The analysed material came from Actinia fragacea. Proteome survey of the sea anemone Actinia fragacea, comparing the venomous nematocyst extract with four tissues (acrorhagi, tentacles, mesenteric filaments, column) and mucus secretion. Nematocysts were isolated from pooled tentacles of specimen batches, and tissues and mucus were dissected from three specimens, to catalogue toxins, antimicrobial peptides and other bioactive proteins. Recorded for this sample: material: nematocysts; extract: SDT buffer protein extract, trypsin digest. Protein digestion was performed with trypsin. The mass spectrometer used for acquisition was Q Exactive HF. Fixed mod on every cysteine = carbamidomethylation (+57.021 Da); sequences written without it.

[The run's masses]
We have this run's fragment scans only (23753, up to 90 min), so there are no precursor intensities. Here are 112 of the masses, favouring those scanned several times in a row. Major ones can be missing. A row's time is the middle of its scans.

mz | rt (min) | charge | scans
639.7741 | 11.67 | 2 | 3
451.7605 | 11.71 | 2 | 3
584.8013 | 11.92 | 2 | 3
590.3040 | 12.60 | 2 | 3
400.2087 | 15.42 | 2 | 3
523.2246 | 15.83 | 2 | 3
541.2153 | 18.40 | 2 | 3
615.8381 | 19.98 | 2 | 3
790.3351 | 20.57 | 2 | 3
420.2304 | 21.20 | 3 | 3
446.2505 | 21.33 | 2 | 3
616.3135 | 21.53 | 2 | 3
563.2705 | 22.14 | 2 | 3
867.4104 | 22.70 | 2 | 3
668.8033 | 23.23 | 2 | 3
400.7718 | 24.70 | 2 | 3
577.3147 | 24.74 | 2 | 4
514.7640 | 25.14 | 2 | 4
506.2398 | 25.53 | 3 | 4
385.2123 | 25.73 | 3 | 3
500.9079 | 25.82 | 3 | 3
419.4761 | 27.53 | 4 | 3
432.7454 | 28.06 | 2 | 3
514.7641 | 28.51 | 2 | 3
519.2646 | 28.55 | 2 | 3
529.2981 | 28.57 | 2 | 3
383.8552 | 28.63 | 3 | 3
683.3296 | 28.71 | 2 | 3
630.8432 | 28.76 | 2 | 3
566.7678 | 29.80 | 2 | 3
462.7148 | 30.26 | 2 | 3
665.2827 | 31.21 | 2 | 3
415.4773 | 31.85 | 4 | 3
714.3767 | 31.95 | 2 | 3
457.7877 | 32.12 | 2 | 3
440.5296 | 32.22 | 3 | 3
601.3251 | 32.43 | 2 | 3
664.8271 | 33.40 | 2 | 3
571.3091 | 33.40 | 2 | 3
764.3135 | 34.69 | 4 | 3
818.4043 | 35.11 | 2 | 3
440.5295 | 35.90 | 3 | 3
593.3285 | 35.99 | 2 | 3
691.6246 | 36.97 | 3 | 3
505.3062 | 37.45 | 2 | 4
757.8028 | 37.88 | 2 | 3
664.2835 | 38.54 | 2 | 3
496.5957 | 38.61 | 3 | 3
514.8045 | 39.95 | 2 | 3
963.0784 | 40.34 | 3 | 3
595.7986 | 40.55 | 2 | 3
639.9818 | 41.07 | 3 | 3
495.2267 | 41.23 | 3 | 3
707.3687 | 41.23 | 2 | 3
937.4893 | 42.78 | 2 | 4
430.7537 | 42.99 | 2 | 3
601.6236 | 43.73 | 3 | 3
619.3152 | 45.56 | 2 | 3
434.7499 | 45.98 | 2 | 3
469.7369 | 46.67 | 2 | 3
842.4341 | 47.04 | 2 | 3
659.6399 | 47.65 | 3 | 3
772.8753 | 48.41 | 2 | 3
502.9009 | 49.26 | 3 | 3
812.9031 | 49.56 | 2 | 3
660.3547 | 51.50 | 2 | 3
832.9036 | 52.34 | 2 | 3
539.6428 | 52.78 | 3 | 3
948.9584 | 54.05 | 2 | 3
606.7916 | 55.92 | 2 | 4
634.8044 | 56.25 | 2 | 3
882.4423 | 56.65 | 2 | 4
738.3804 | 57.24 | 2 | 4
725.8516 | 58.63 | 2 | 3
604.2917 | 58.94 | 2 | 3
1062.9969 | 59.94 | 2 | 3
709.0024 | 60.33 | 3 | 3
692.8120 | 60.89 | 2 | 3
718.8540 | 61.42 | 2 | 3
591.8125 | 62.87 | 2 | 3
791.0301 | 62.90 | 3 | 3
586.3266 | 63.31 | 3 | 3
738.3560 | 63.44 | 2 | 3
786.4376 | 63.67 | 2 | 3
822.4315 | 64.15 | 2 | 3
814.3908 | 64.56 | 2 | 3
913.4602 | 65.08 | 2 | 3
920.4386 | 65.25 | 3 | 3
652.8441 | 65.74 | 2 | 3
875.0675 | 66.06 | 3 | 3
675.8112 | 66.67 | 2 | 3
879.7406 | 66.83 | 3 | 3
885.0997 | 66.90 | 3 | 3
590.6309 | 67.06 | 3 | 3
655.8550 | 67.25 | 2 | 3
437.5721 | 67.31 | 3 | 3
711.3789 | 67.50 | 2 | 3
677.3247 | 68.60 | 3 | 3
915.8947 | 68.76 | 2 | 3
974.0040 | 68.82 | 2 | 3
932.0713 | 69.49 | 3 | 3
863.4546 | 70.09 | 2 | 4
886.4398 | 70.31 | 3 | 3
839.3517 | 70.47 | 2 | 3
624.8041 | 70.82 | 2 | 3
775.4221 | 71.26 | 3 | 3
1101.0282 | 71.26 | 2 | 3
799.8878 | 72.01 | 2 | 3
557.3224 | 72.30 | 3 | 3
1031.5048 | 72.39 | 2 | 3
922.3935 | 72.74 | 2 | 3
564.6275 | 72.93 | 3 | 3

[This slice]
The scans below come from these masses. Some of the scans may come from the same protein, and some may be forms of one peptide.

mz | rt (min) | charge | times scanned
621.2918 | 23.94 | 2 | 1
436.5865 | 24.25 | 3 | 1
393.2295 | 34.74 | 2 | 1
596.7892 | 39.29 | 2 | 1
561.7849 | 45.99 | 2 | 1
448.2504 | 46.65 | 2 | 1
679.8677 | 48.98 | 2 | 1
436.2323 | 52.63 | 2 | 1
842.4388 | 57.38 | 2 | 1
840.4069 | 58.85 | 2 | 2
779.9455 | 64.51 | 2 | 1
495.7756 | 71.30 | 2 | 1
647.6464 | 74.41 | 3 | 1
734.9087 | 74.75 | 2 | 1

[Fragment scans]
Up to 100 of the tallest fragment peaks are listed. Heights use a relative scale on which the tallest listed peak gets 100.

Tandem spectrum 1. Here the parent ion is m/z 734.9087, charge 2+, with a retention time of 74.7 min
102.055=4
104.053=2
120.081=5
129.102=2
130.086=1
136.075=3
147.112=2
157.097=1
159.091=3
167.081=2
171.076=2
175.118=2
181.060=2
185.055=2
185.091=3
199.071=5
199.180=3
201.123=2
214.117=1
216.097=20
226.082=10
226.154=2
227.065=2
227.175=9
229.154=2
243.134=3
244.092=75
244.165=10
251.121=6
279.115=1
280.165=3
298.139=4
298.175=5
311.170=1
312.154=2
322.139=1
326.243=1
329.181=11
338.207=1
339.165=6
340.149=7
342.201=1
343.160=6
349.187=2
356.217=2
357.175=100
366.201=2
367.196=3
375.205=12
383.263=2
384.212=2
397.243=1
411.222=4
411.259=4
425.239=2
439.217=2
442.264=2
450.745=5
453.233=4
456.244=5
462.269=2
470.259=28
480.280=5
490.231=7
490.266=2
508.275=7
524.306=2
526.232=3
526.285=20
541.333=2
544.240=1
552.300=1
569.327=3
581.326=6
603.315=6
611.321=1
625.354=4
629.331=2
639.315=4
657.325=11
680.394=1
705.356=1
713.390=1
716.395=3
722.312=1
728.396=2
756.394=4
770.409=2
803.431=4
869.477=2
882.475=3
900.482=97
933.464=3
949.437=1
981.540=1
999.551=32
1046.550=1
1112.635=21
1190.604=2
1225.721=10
Putative peptide: none found

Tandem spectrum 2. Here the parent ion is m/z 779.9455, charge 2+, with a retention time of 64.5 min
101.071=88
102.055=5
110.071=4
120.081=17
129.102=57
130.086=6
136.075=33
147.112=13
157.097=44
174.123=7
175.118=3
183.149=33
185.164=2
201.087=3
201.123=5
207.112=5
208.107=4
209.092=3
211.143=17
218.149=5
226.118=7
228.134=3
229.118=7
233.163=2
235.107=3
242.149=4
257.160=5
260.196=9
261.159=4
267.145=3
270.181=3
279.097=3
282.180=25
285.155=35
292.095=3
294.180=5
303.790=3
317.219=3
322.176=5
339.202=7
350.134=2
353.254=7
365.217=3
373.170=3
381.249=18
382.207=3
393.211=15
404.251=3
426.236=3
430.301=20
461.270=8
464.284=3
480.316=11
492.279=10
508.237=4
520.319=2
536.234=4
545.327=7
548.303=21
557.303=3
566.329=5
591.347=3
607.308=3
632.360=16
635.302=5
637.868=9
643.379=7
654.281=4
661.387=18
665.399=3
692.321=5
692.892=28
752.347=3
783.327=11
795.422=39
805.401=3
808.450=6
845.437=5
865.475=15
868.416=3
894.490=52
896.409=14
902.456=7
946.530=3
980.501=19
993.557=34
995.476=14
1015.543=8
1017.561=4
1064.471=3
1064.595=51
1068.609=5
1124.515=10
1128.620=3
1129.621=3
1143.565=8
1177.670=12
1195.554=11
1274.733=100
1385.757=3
Putative peptide: GVQPIAVVYSDGIIK
Confidence in the match: confident
Source protein: Ferric-chelate reductase 1 (LOC116290120, A0A6P8HD28, Actinia tenebrosa)
Matched peaks:
| m/z | ion |
|---|---|
| 101.071 | immonium Q |
| 129.102 | a2 |
| 130.086 | y1-NH3 |
| 136.075 | immonium Y |
| 147.112 | y1 |
| 157.097 | b2 |
| 183.149 | internal-PI-CO |
| 211.143 | internal-PI |
| 226.118 | internal-QP |
| 228.134 | internal-VQ |
| 257.160 | a3 |
| 260.196 | y2 |
| 267.145 | b3-H2O |
| 270.181 | internal-AVV |
| 282.180 | internal-PIA |
| 285.155 | b3 |
| 339.202 | internal-QPI |
| 373.170 | internal-SDGI |
| 381.249 | internal-PIAV |
| 382.207 | b4 |
| 430.301 | y4 |
| 480.316 | internal-PIAVV |
| 545.327 | y5 |
| 566.329 | b6 |
| 632.360 | y6 |
| 637.868 | y12++ |
| 643.379 | internal-PIAVVY |
| 665.399 | b7 |
| 692.892 | y13-H2O++ |
| 795.422 | y7 |
| 894.490 | y8 |
| 993.557 | y9 |
| 1064.595 | y10 |
| 1177.670 | y11 |
| 1274.733 | y12 |
| 1385.757 | y13-NH3 |

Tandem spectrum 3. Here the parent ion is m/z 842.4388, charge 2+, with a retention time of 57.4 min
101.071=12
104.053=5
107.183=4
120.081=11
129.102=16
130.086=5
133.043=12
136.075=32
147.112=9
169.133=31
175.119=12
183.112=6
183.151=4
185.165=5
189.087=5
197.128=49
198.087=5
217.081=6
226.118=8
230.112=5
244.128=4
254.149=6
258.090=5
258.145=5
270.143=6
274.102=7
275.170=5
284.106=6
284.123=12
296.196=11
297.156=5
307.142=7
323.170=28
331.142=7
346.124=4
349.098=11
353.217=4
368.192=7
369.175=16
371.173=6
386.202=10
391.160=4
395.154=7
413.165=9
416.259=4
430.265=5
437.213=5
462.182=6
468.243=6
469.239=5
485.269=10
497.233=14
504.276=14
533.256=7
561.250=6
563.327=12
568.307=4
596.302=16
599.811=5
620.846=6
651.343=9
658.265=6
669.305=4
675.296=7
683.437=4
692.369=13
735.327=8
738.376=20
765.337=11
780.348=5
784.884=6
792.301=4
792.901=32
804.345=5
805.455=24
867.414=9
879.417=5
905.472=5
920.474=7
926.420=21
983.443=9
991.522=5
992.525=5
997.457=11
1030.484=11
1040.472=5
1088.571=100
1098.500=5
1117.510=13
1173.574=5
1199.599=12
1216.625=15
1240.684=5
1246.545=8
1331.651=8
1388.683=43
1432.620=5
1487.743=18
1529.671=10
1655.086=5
Putative peptide: VPVGDQPADIEFQIR
Confidence in the match: confident
Source protein: dynamin GTPase (LOC116296181, A0A6P8I518, Actinia tenebrosa)
Matched peaks:
| m/z | ion |
|---|---|
| 101.071 | immonium Q |
| 120.081 | immonium F |
| 169.133 | a2 |
| 175.119 | y1 |
| 197.128 | b2 |
| 226.118 | internal-QP |
| 254.149 | internal-PVG |
| 284.123 | internal-PAD |
| 296.196 | b3 |
| 297.156 | internal-QPA |
| 353.217 | b4 |
| 369.175 | internal-PVGD |
| 416.259 | y3 |
| 468.243 | b5 |
| 497.233 | internal-PVGDQ |
| 563.327 | y4 |
| 568.307 | a6 |
| 596.302 | b6 |
| 599.811 | y10-H2O++ |
| 692.369 | y5 |
| 792.901 | y14++ |
| 805.455 | y6 |
| 879.417 | b9 |
| 920.474 | y7 |
| 991.522 | y8 |
| 992.525 | y8 isotope |
| 1088.571 | y9 |
| 1199.599 | y10-NH3 |
| 1216.625 | y10 |
| 1331.651 | y11 |
| 1388.683 | y12 |
| 1487.743 | y13 |

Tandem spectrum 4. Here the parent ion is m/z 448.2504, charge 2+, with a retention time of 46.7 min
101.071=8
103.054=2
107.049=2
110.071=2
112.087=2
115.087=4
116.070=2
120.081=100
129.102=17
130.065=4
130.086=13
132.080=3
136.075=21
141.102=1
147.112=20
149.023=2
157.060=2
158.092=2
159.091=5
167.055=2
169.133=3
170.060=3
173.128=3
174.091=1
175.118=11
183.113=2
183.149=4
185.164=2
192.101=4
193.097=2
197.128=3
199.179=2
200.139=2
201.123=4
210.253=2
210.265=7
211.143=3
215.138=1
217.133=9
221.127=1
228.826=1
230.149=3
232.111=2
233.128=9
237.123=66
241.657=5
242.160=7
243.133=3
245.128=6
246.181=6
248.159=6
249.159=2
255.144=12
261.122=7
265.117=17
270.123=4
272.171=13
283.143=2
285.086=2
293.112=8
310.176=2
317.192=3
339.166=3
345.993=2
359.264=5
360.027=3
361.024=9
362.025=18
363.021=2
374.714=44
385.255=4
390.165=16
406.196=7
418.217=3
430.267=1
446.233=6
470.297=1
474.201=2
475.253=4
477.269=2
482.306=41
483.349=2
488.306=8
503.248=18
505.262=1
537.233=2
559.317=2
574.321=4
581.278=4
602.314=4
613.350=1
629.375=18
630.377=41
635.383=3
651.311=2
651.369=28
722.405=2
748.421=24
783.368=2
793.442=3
Putative peptide: FPYELVK
Confidence in the match: confident
Source protein: dynamin GTPase (LOC116296181, A0A6P8I518, Actinia tenebrosa)
Matched peaks:
| m/z | ion |
|---|---|
| 120.081 | immonium F |
| 129.102 | y1-H2O |
| 130.086 | y1-NH3 |
| 136.075 | immonium Y |
| 147.112 | y1 |
| 217.133 | a2 |
| 245.128 | b2 |
| 246.181 | y2 |
| 359.264 | y3 |
| 374.714 | y6++ |
| 390.165 | internal-PYE |
| 406.196 | internal-YEL |
| 470.297 | y4-H2O |
| 488.306 | y4 |
| 503.248 | internal-PYEL |
| 505.262 | internal-YELV |
| 537.233 | b4 |
| 602.314 | internal-PYELV |
| 651.369 | y5 |
| 748.421 | y6 |

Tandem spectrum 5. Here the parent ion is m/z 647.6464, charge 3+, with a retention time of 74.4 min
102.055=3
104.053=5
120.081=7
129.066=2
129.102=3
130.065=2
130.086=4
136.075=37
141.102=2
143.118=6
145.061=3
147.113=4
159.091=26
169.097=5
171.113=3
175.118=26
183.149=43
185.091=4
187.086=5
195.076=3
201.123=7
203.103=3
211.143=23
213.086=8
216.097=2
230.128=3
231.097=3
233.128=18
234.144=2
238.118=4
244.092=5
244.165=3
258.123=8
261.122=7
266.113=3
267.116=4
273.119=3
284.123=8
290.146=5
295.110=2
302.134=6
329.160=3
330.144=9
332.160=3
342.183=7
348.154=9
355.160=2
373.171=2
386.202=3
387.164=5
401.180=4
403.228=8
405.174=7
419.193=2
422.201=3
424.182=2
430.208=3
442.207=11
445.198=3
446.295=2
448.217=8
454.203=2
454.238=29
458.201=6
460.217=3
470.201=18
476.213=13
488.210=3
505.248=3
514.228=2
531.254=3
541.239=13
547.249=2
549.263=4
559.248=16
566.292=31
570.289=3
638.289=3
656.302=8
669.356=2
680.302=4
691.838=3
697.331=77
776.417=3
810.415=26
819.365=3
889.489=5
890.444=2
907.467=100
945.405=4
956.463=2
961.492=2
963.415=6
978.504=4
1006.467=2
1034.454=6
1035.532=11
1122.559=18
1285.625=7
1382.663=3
Putative peptide: ETAWAPYSGAPIM[Oxidation]FLDR
Confidence in the match: confident
Source protein: Uncharacterized protein LOC116293367 (LOC116293367, A0A6P8HVM5, Actinia tenebrosa)
Matched peaks:
| m/z | ion |
|---|---|
| 102.055 | a1 |
| 104.053 | immonium M |
| 120.081 | immonium F |
| 129.066 | internal-GA |
| 136.075 | immonium Y |
| 141.102 | internal-AP-CO |
| 145.061 | internal-SG |
| 159.091 | immonium W |
| 169.097 | internal-AP |
| 175.118 | y1 |
| 183.149 | internal-PI-CO |
| 203.103 | a2 |
| 211.143 | internal-PI |
| 213.086 | b2-H2O |
| 216.097 | internal-SGA |
| 230.128 | internal-AW-CO |
| 231.097 | b2 |
| 233.128 | internal-PY-CO |
| 258.123 | internal-AW |
| 261.122 | internal-PY |
| 267.116 | internal-M[Oxidation]F-CO |
| 273.119 | y2-NH3 |
| 284.123 | b3-H2O |
| 290.146 | y2 |
| 295.110 | internal-M[Oxidation]F |
| 302.134 | b3 |
| 329.160 | internal-AWA |
| 330.144 | internal-PYS-H2O |
| 332.160 | internal-APY |
| 348.154 | internal-PYS |
| 386.202 | y3-NH3 |
| 403.228 | y3 |
| 405.174 | internal-PYSG |
| 419.193 | internal-APYS |
| 430.208 | internal-TAWA |
| 454.238 | y7++ |
| 460.217 | a4 |
| 470.201 | b4-H2O |
| 476.213 | internal-PYSGA |
| 488.210 | b4 |
| 505.248 | internal-PIM[Oxidation]F |
| 531.254 | a5 |
| 541.239 | b5-H2O |
| 559.248 | b5 |
| 638.289 | b6-H2O |
| 656.302 | b6 |
| 680.302 | y5-NH3 |
| 691.838 | y12++ |
| 697.331 | y5 |
| 810.415 | y6 |
| 819.365 | b7 |
| 890.444 | y7-NH3 |
| 907.467 | y7 |
| 945.405 | b9-H2O |
| 963.415 | b9 |
| 978.504 | y8 |
| 1034.454 | b10 |
| 1035.532 | y9 |
| 1122.559 | y10 |
| 1285.625 | y11 |
| 1382.663 | y12 |

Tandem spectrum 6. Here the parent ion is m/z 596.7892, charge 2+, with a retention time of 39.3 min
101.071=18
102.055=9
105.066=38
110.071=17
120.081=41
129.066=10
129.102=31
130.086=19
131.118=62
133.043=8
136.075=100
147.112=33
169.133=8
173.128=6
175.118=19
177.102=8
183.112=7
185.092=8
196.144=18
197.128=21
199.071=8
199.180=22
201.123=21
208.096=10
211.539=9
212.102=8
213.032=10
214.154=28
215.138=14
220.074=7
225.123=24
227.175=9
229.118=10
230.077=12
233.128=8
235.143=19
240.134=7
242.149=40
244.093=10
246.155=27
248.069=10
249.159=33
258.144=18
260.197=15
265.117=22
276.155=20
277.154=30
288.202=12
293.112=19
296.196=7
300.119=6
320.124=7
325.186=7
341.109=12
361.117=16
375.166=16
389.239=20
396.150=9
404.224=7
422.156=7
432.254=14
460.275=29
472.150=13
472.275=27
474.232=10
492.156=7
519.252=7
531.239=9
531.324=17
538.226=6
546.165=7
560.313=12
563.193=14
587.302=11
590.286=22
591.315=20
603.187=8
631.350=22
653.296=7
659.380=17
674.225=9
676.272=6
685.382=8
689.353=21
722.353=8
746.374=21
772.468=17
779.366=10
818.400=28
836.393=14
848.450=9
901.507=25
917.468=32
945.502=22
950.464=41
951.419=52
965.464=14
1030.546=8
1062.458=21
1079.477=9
Putative peptide: LQDNMMALEK
Confidence in the match: confident
Source protein: dynamin GTPase (LOC116296181, A0A6P8I518, Actinia tenebrosa)
Matched peaks:
| m/z | ion |
|---|---|
| 101.071 | immonium Q |
| 102.055 | immonium E |
| 129.102 | y1-H2O |
| 130.086 | y1-NH3 |
| 147.112 | y1 |
| 214.154 | a2 |
| 225.123 | b2-NH3 |
| 242.149 | b2 |
| 258.144 | y2-H2O |
| 276.155 | y2 |
| 361.117 | internal-DNM |
| 389.239 | y3 |
| 460.275 | y4 |
| 492.156 | internal-DNMM |
| 531.239 | y9-H2O++ |
| 591.315 | y5 |
| 722.353 | y6 |
| 836.393 | y7 |
| 951.419 | y8 |
| 1062.458 | y9-NH3 |
| 1079.477 | y9 |

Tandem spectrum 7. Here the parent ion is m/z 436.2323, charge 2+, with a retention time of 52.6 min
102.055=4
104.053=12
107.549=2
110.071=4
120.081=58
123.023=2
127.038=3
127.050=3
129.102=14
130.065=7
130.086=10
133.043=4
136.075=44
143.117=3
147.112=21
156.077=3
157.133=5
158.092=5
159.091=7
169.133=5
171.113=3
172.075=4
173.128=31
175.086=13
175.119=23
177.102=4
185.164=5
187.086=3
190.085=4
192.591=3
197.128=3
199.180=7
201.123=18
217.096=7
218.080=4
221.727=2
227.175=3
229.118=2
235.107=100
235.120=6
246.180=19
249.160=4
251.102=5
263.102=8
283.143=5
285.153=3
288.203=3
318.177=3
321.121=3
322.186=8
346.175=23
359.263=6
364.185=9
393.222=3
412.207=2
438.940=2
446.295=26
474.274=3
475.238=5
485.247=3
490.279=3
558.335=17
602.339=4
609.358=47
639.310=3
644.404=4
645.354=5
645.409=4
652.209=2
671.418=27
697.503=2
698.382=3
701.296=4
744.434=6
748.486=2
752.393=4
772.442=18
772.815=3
Putative peptide: DFYSLVK
Confidence in the match: confident
Source protein: E3 ubiquitin-protein ligase rnf213-alpha-like (LOC116300627, A0A6P8IF88, Actinia tenebrosa)
Matched peaks:
| m/z | ion |
|---|---|
| 120.081 | immonium F |
| 129.102 | y1-H2O |
| 130.086 | y1-NH3 |
| 136.075 | immonium Y |
| 147.112 | y1 |
| 173.128 | internal-SL-CO |
| 201.123 | internal-SL |
| 235.107 | a2 |
| 246.180 | y2 |
| 251.102 | internal-YS |
| 263.102 | b2 |
| 346.175 | internal-YSL-H2O |
| 359.263 | y3 |
| 364.185 | internal-YSL |
| 446.295 | y4 |
| 609.358 | y5 |

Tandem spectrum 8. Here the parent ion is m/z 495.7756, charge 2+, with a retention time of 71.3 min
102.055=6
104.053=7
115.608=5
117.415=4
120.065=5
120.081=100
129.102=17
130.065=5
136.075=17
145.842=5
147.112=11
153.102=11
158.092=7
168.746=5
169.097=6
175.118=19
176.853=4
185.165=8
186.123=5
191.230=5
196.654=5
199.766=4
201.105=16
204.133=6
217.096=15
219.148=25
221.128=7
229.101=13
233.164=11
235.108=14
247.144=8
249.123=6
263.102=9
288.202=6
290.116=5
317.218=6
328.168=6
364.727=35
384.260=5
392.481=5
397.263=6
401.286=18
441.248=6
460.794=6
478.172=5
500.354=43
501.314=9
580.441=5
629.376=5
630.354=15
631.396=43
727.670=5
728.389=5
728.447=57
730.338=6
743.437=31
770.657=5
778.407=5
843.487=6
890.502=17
Putative peptide: FDPMVLLR
Confidence in the match: confident
Source protein: E3 ubiquitin-protein ligase rnf213-alpha-like (LOC116300627, A0A6P8IF88, Actinia tenebrosa)
Matched peaks:
| m/z | ion |
|---|---|
| 104.053 | immonium M |
| 120.081 | immonium F |
| 158.092 | y1-NH3 |
| 175.118 | y1 |
| 201.105 | internal-PM-CO |
| 229.101 | internal-PM |
| 235.108 | a2 |
| 263.102 | b2 |
| 288.202 | y2 |
| 328.168 | internal-PMV |
| 364.727 | y6++ |
| 384.260 | y3-NH3 |
| 401.286 | y3 |
| 500.354 | y4 |
| 631.396 | y5 |
| 728.447 | y6 |

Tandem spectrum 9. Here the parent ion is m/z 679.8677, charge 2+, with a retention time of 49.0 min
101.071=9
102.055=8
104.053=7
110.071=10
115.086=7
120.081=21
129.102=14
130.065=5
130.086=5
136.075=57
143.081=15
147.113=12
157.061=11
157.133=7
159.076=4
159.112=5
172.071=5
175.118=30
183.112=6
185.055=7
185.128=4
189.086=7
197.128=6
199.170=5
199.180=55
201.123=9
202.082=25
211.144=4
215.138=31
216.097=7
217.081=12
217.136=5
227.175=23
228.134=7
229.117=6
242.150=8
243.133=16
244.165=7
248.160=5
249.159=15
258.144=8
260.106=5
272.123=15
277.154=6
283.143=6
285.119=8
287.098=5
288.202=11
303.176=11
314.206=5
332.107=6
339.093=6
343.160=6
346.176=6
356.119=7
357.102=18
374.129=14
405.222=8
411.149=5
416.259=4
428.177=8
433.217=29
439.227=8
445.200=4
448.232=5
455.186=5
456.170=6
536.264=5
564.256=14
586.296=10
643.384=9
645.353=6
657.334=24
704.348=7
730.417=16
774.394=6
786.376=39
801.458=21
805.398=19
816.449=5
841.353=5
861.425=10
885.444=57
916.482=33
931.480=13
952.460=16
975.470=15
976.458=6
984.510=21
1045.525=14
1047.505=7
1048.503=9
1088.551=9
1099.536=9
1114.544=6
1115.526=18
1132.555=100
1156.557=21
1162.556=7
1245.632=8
Putative peptide: ILSEDASNLLQR
Confidence in the match: confident
Source protein: E3 ubiquitin-protein ligase rnf213-alpha-like (LOC116300627, A0A6P8IF88, Actinia tenebrosa)
Matched peaks:
| m/z | ion |
|---|---|
| 101.071 | immonium Q |
| 102.055 | immonium E |
| 175.118 | y1 |
| 199.180 | a2 |
| 227.175 | b2 |
| 303.176 | y2 |
| 314.206 | b3 |
| 332.107 | internal-SED |
| 416.259 | y3 |
| 643.384 | y5 |
| 730.417 | y6 |
| 801.458 | y7 |
| 916.482 | y8 |
| 1045.525 | y9 |
| 1114.544 | y10-H2O |
| 1115.526 | y10-NH3 |
| 1132.555 | y10 |
| 1245.632 | y11 |
Probable second peptide in the scan: AAELNSELEDLR, 2+, precursor 680.34. Ions: b2 143.081, b3 272.123, y2 288.202, y5 645.353, y6 774.394, y7 861.425, y8 975.470, y9 1088.551

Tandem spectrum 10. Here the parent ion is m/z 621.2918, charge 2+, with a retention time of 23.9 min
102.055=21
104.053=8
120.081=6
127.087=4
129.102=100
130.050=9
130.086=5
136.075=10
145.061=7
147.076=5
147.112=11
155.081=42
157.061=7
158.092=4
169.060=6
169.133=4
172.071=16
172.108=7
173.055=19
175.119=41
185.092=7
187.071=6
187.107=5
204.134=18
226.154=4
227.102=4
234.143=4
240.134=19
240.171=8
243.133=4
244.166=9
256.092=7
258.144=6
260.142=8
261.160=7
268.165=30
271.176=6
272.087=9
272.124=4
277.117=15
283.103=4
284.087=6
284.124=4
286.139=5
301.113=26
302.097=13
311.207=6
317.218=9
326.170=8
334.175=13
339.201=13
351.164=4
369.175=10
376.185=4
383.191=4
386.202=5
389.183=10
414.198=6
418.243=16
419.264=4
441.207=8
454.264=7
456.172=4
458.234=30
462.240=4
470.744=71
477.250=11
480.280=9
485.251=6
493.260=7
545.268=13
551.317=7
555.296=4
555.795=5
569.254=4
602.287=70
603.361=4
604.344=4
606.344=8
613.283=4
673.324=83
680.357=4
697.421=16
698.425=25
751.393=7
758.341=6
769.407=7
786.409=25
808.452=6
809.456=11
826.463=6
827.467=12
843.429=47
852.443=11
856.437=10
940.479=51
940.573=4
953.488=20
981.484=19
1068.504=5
Putative peptide: DGEPGLAGSPGER
Confidence in the match: confident
Source protein: Collagen alpha-1(II) chain-like isoform X1 (LOC116304474, A0A6P8IT22, Actinia tenebrosa)
Matched peaks:
| m/z | ion |
|---|---|
| 102.055 | immonium E |
| 145.061 | a2 |
| 158.092 | y1-NH3 |
| 173.055 | b2 |
| 175.119 | y1 |
| 268.165 | internal-PGL |
| 284.087 | b3-H2O |
| 284.124 | internal-GEP |
| 302.097 | b3 |
| 339.201 | internal-PGLA |
| 441.207 | y4-NH3 |
| 456.172 | b5 |
| 458.234 | y4 |
| 470.744 | y10++ |
| 545.268 | y5 |
| 569.254 | b6 |
| 602.287 | y6 |
| 673.324 | y7 |
| 786.409 | y8 |
| 843.429 | y9 |
| 940.479 | y10 |
Probable second peptide in the scan: MKETAEAYLGK, 2+, precursor 620.82. Ions: y1 147.112, y2 204.134, b2 260.142, y3 317.218, b3 389.183, y4 480.280, y5 551.317, y6 680.357, y7 751.393, y8 852.443, y9 981.484

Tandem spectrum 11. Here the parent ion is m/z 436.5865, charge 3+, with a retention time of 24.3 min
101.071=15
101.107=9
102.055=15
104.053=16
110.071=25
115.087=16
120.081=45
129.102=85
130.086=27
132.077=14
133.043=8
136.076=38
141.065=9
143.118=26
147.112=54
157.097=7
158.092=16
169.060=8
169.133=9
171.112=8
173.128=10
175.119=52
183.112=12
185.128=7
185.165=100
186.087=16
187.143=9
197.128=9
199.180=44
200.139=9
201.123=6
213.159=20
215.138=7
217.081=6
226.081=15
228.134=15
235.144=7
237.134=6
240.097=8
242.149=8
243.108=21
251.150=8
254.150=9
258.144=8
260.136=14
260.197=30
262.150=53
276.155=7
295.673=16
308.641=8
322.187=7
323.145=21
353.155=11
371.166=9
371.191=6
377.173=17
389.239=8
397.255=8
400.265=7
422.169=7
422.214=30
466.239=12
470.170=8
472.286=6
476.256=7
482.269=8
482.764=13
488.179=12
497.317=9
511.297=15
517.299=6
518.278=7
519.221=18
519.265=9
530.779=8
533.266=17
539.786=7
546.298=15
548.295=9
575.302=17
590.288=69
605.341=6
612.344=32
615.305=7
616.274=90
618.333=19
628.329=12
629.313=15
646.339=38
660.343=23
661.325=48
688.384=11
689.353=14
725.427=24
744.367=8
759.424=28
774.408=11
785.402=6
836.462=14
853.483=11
Putative peptide: VLNQQLTNHIK
Confidence in the match: confident
Source protein: dynamin GTPase (LOC116296181, A0A6P8I518, Actinia tenebrosa)
Matched peaks:
| m/z | ion |
|---|---|
| 101.071 | immonium Q |
| 101.107 | immonium K |
| 110.071 | immonium H |
| 129.102 | y1-H2O |
| 130.086 | y1-NH3 |
| 147.112 | y1 |
| 185.165 | a2 |
| 213.159 | b2 |
| 260.197 | y2 |
| 353.155 | internal-TNH |
| 371.166 | internal-NQQ |
| 397.255 | y3 |
| 466.239 | internal-LTNH |
| 482.269 | y8-H2O++ |
| 482.764 | y8-NH3++ |
| 511.297 | y4 |
| 539.786 | y9-NH3++ |
| 548.295 | y9++ |
| 612.344 | y5 |
| 725.427 | y6 |
| 836.462 | y7-NH3 |
| 853.483 | y7 |

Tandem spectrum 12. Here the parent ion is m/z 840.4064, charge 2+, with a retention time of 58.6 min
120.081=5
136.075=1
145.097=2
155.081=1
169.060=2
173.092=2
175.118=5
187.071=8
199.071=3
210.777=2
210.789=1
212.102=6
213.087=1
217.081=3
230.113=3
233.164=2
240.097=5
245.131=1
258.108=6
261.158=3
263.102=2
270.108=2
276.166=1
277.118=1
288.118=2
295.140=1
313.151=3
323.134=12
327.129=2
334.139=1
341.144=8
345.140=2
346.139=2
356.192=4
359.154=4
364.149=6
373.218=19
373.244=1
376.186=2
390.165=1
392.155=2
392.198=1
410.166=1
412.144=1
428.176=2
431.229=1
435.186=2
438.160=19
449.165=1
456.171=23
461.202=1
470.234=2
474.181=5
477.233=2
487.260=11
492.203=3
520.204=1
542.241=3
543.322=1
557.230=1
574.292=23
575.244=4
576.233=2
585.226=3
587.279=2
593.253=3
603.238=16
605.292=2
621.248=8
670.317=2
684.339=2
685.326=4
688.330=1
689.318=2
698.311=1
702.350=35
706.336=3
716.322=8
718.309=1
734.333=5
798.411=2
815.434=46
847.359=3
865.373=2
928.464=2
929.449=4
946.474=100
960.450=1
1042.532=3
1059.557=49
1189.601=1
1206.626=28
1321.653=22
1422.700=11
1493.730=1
Putative peptide: unidentified

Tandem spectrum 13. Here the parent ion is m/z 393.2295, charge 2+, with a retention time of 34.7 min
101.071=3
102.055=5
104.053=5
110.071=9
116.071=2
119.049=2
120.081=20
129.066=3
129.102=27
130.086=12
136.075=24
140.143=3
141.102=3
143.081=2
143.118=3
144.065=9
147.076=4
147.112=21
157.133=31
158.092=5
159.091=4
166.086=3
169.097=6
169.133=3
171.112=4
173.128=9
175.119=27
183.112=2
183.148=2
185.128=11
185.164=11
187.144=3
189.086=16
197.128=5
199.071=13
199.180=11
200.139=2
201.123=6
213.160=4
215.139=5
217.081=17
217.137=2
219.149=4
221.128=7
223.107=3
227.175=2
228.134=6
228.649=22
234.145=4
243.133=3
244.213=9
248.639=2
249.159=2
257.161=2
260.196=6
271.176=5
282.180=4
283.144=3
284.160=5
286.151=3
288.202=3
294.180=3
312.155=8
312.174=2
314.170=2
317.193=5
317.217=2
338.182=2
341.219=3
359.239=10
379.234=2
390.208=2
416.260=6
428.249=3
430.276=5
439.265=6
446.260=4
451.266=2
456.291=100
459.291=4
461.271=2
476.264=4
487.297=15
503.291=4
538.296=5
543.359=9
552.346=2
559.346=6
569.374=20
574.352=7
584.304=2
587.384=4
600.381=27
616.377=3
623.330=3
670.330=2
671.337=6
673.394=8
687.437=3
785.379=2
Putative peptide: DTLPALR
Confidence in the match: confident
Source protein: dynamin GTPase (LOC116296181, A0A6P8I518, Actinia tenebrosa)
Matched peaks:
| m/z | ion |
|---|---|
| 158.092 | y1-NH3 |
| 175.119 | y1 |
| 189.086 | a2 |
| 199.071 | b2-H2O |
| 217.081 | b2 |
| 228.649 | y4++ |
| 271.176 | y2-NH3 |
| 282.180 | internal-LPA |
| 288.202 | y2 |
| 312.155 | b3-H2O |
| 359.239 | y3 |
| 439.265 | y4-NH3 |
| 456.291 | y4 |
| 552.346 | y5-NH3 |
| 569.374 | y5 |

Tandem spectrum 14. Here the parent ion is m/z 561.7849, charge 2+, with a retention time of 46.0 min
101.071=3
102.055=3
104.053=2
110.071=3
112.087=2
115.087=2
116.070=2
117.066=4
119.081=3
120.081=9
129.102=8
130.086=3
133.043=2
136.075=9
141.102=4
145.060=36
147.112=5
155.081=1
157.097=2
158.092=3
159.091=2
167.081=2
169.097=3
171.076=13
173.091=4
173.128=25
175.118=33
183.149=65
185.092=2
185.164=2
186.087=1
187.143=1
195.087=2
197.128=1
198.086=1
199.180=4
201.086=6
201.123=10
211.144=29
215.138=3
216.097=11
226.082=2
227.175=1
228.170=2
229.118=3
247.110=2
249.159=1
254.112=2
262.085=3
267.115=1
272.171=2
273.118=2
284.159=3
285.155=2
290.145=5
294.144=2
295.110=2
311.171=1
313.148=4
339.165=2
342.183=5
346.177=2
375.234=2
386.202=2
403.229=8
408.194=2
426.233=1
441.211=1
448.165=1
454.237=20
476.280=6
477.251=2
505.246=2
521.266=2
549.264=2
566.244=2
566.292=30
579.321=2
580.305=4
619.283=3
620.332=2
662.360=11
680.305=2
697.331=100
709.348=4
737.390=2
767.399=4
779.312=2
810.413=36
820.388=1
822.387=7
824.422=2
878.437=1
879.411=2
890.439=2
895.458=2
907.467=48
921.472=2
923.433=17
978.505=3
Against scan 5, the neutral mass is about 818.36 Da lighter. The peaks in common include that scan's y1, y2, y3, y5, y6, y7, y7++ and y8. Shifted by that mass: scan 5's b10 to 216.097 (b3 here).
Putative peptide: SGAPIM[Oxidation]FLDR
Confidence in the match: confident
Source protein: Uncharacterized protein LOC116293367 (LOC116293367, A0A6P8HVM5, Actinia tenebrosa)
Matched peaks:
| m/z | ion |
|---|---|
| 104.053 | immonium M |
| 112.087 | immonium R-NH3 |
| 117.066 | a2 |
| 120.081 | immonium F |
| 141.102 | internal-AP-CO |
| 145.060 | b2 |
| 158.092 | y1-NH3 |
| 169.097 | internal-AP |
| 175.118 | y1 |
| 183.149 | internal-PI-CO |
| 198.086 | b3-H2O |
| 201.123 | internal-LD-CO |
| 211.144 | internal-PI |
| 216.097 | b3 |
| 229.118 | internal-LD |
| 267.115 | internal-M[Oxidation]F-CO |
| 273.118 | y2-NH3 |
| 285.155 | a4 |
| 290.145 | y2 |
| 295.110 | internal-M[Oxidation]F |
| 313.148 | b4 |
| 386.202 | y3-NH3 |
| 403.229 | y3 |
| 408.194 | internal-IM[Oxidation]F |
| 426.233 | b5 |
| 454.237 | y7++ |
| 505.246 | internal-PIM[Oxidation]F |
| 680.305 | y5-NH3 |
| 697.331 | y5 |
| 810.413 | y6 |
| 890.439 | y7-NH3 |
| 907.467 | y7 |
| 978.505 | y8 |

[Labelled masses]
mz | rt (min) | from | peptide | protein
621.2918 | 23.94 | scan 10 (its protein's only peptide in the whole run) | DGEPGLAGSPGER | Collagen alpha-1(II) chain-like isoform X1 (A0A6P8IT22) (rests on one peptide)
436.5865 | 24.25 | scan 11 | VLNQQLTNHIK | dynamin GTPase (A0A6P8I518)
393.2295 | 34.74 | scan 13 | DTLPALR | dynamin GTPase (A0A6P8I518)
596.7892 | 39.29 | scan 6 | LQDNMMALEK | dynamin GTPase (A0A6P8I518)
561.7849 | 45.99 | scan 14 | SGAPIM[Oxidation]FLDR | Uncharacterized protein LOC116293367 (A0A6P8HVM5)
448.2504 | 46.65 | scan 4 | FPYELVK | dynamin GTPase (A0A6P8I518)
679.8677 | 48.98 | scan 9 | ILSEDASNLLQR | E3 ubiquitin-protein ligase rnf213-alpha-like (A0A6P8IF88)
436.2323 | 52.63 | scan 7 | DFYSLVK | E3 ubiquitin-protein ligase rnf213-alpha-like (A0A6P8IF88)
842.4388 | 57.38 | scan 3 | VPVGDQPADIEFQIR | dynamin GTPase (A0A6P8I518)
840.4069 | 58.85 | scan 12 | unlabelled | -
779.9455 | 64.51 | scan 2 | GVQPIAVVYSDGIIK | Ferric-chelate reductase 1 (A0A6P8HD28)
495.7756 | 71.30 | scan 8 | FDPMVLLR | E3 ubiquitin-protein ligase rnf213-alpha-like (A0A6P8IF88)
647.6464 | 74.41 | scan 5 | ETAWAPYSGAPIM[Oxidation]FLDR | Uncharacterized protein LOC116293367 (A0A6P8HVM5)
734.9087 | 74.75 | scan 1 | unlabelled | -

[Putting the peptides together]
- Scans 3, 4, 6, 11 and 13: 5 peptides of dynamin GTPase (LOC116296181, A0A6P8I518, Actinia tenebrosa). These scans cover residues 143-157, 280-297, 300-309 and 370-376 of its 824 residues.
- Scans 5 and 14: 2 peptides of Uncharacterized protein LOC116293367 (LOC116293367, A0A6P8HVM5, Actinia tenebrosa). These scans cover residues 100-116 of its 154 residues.
- Scans 7, 8 and 9: 3 peptides of E3 ubiquitin-protein ligase rnf213-alpha-like (LOC116300627, A0A6P8IF88, Actinia tenebrosa). These scans cover residues 770-781, 2814-2820 and 3156-3163 of its 4758 residues.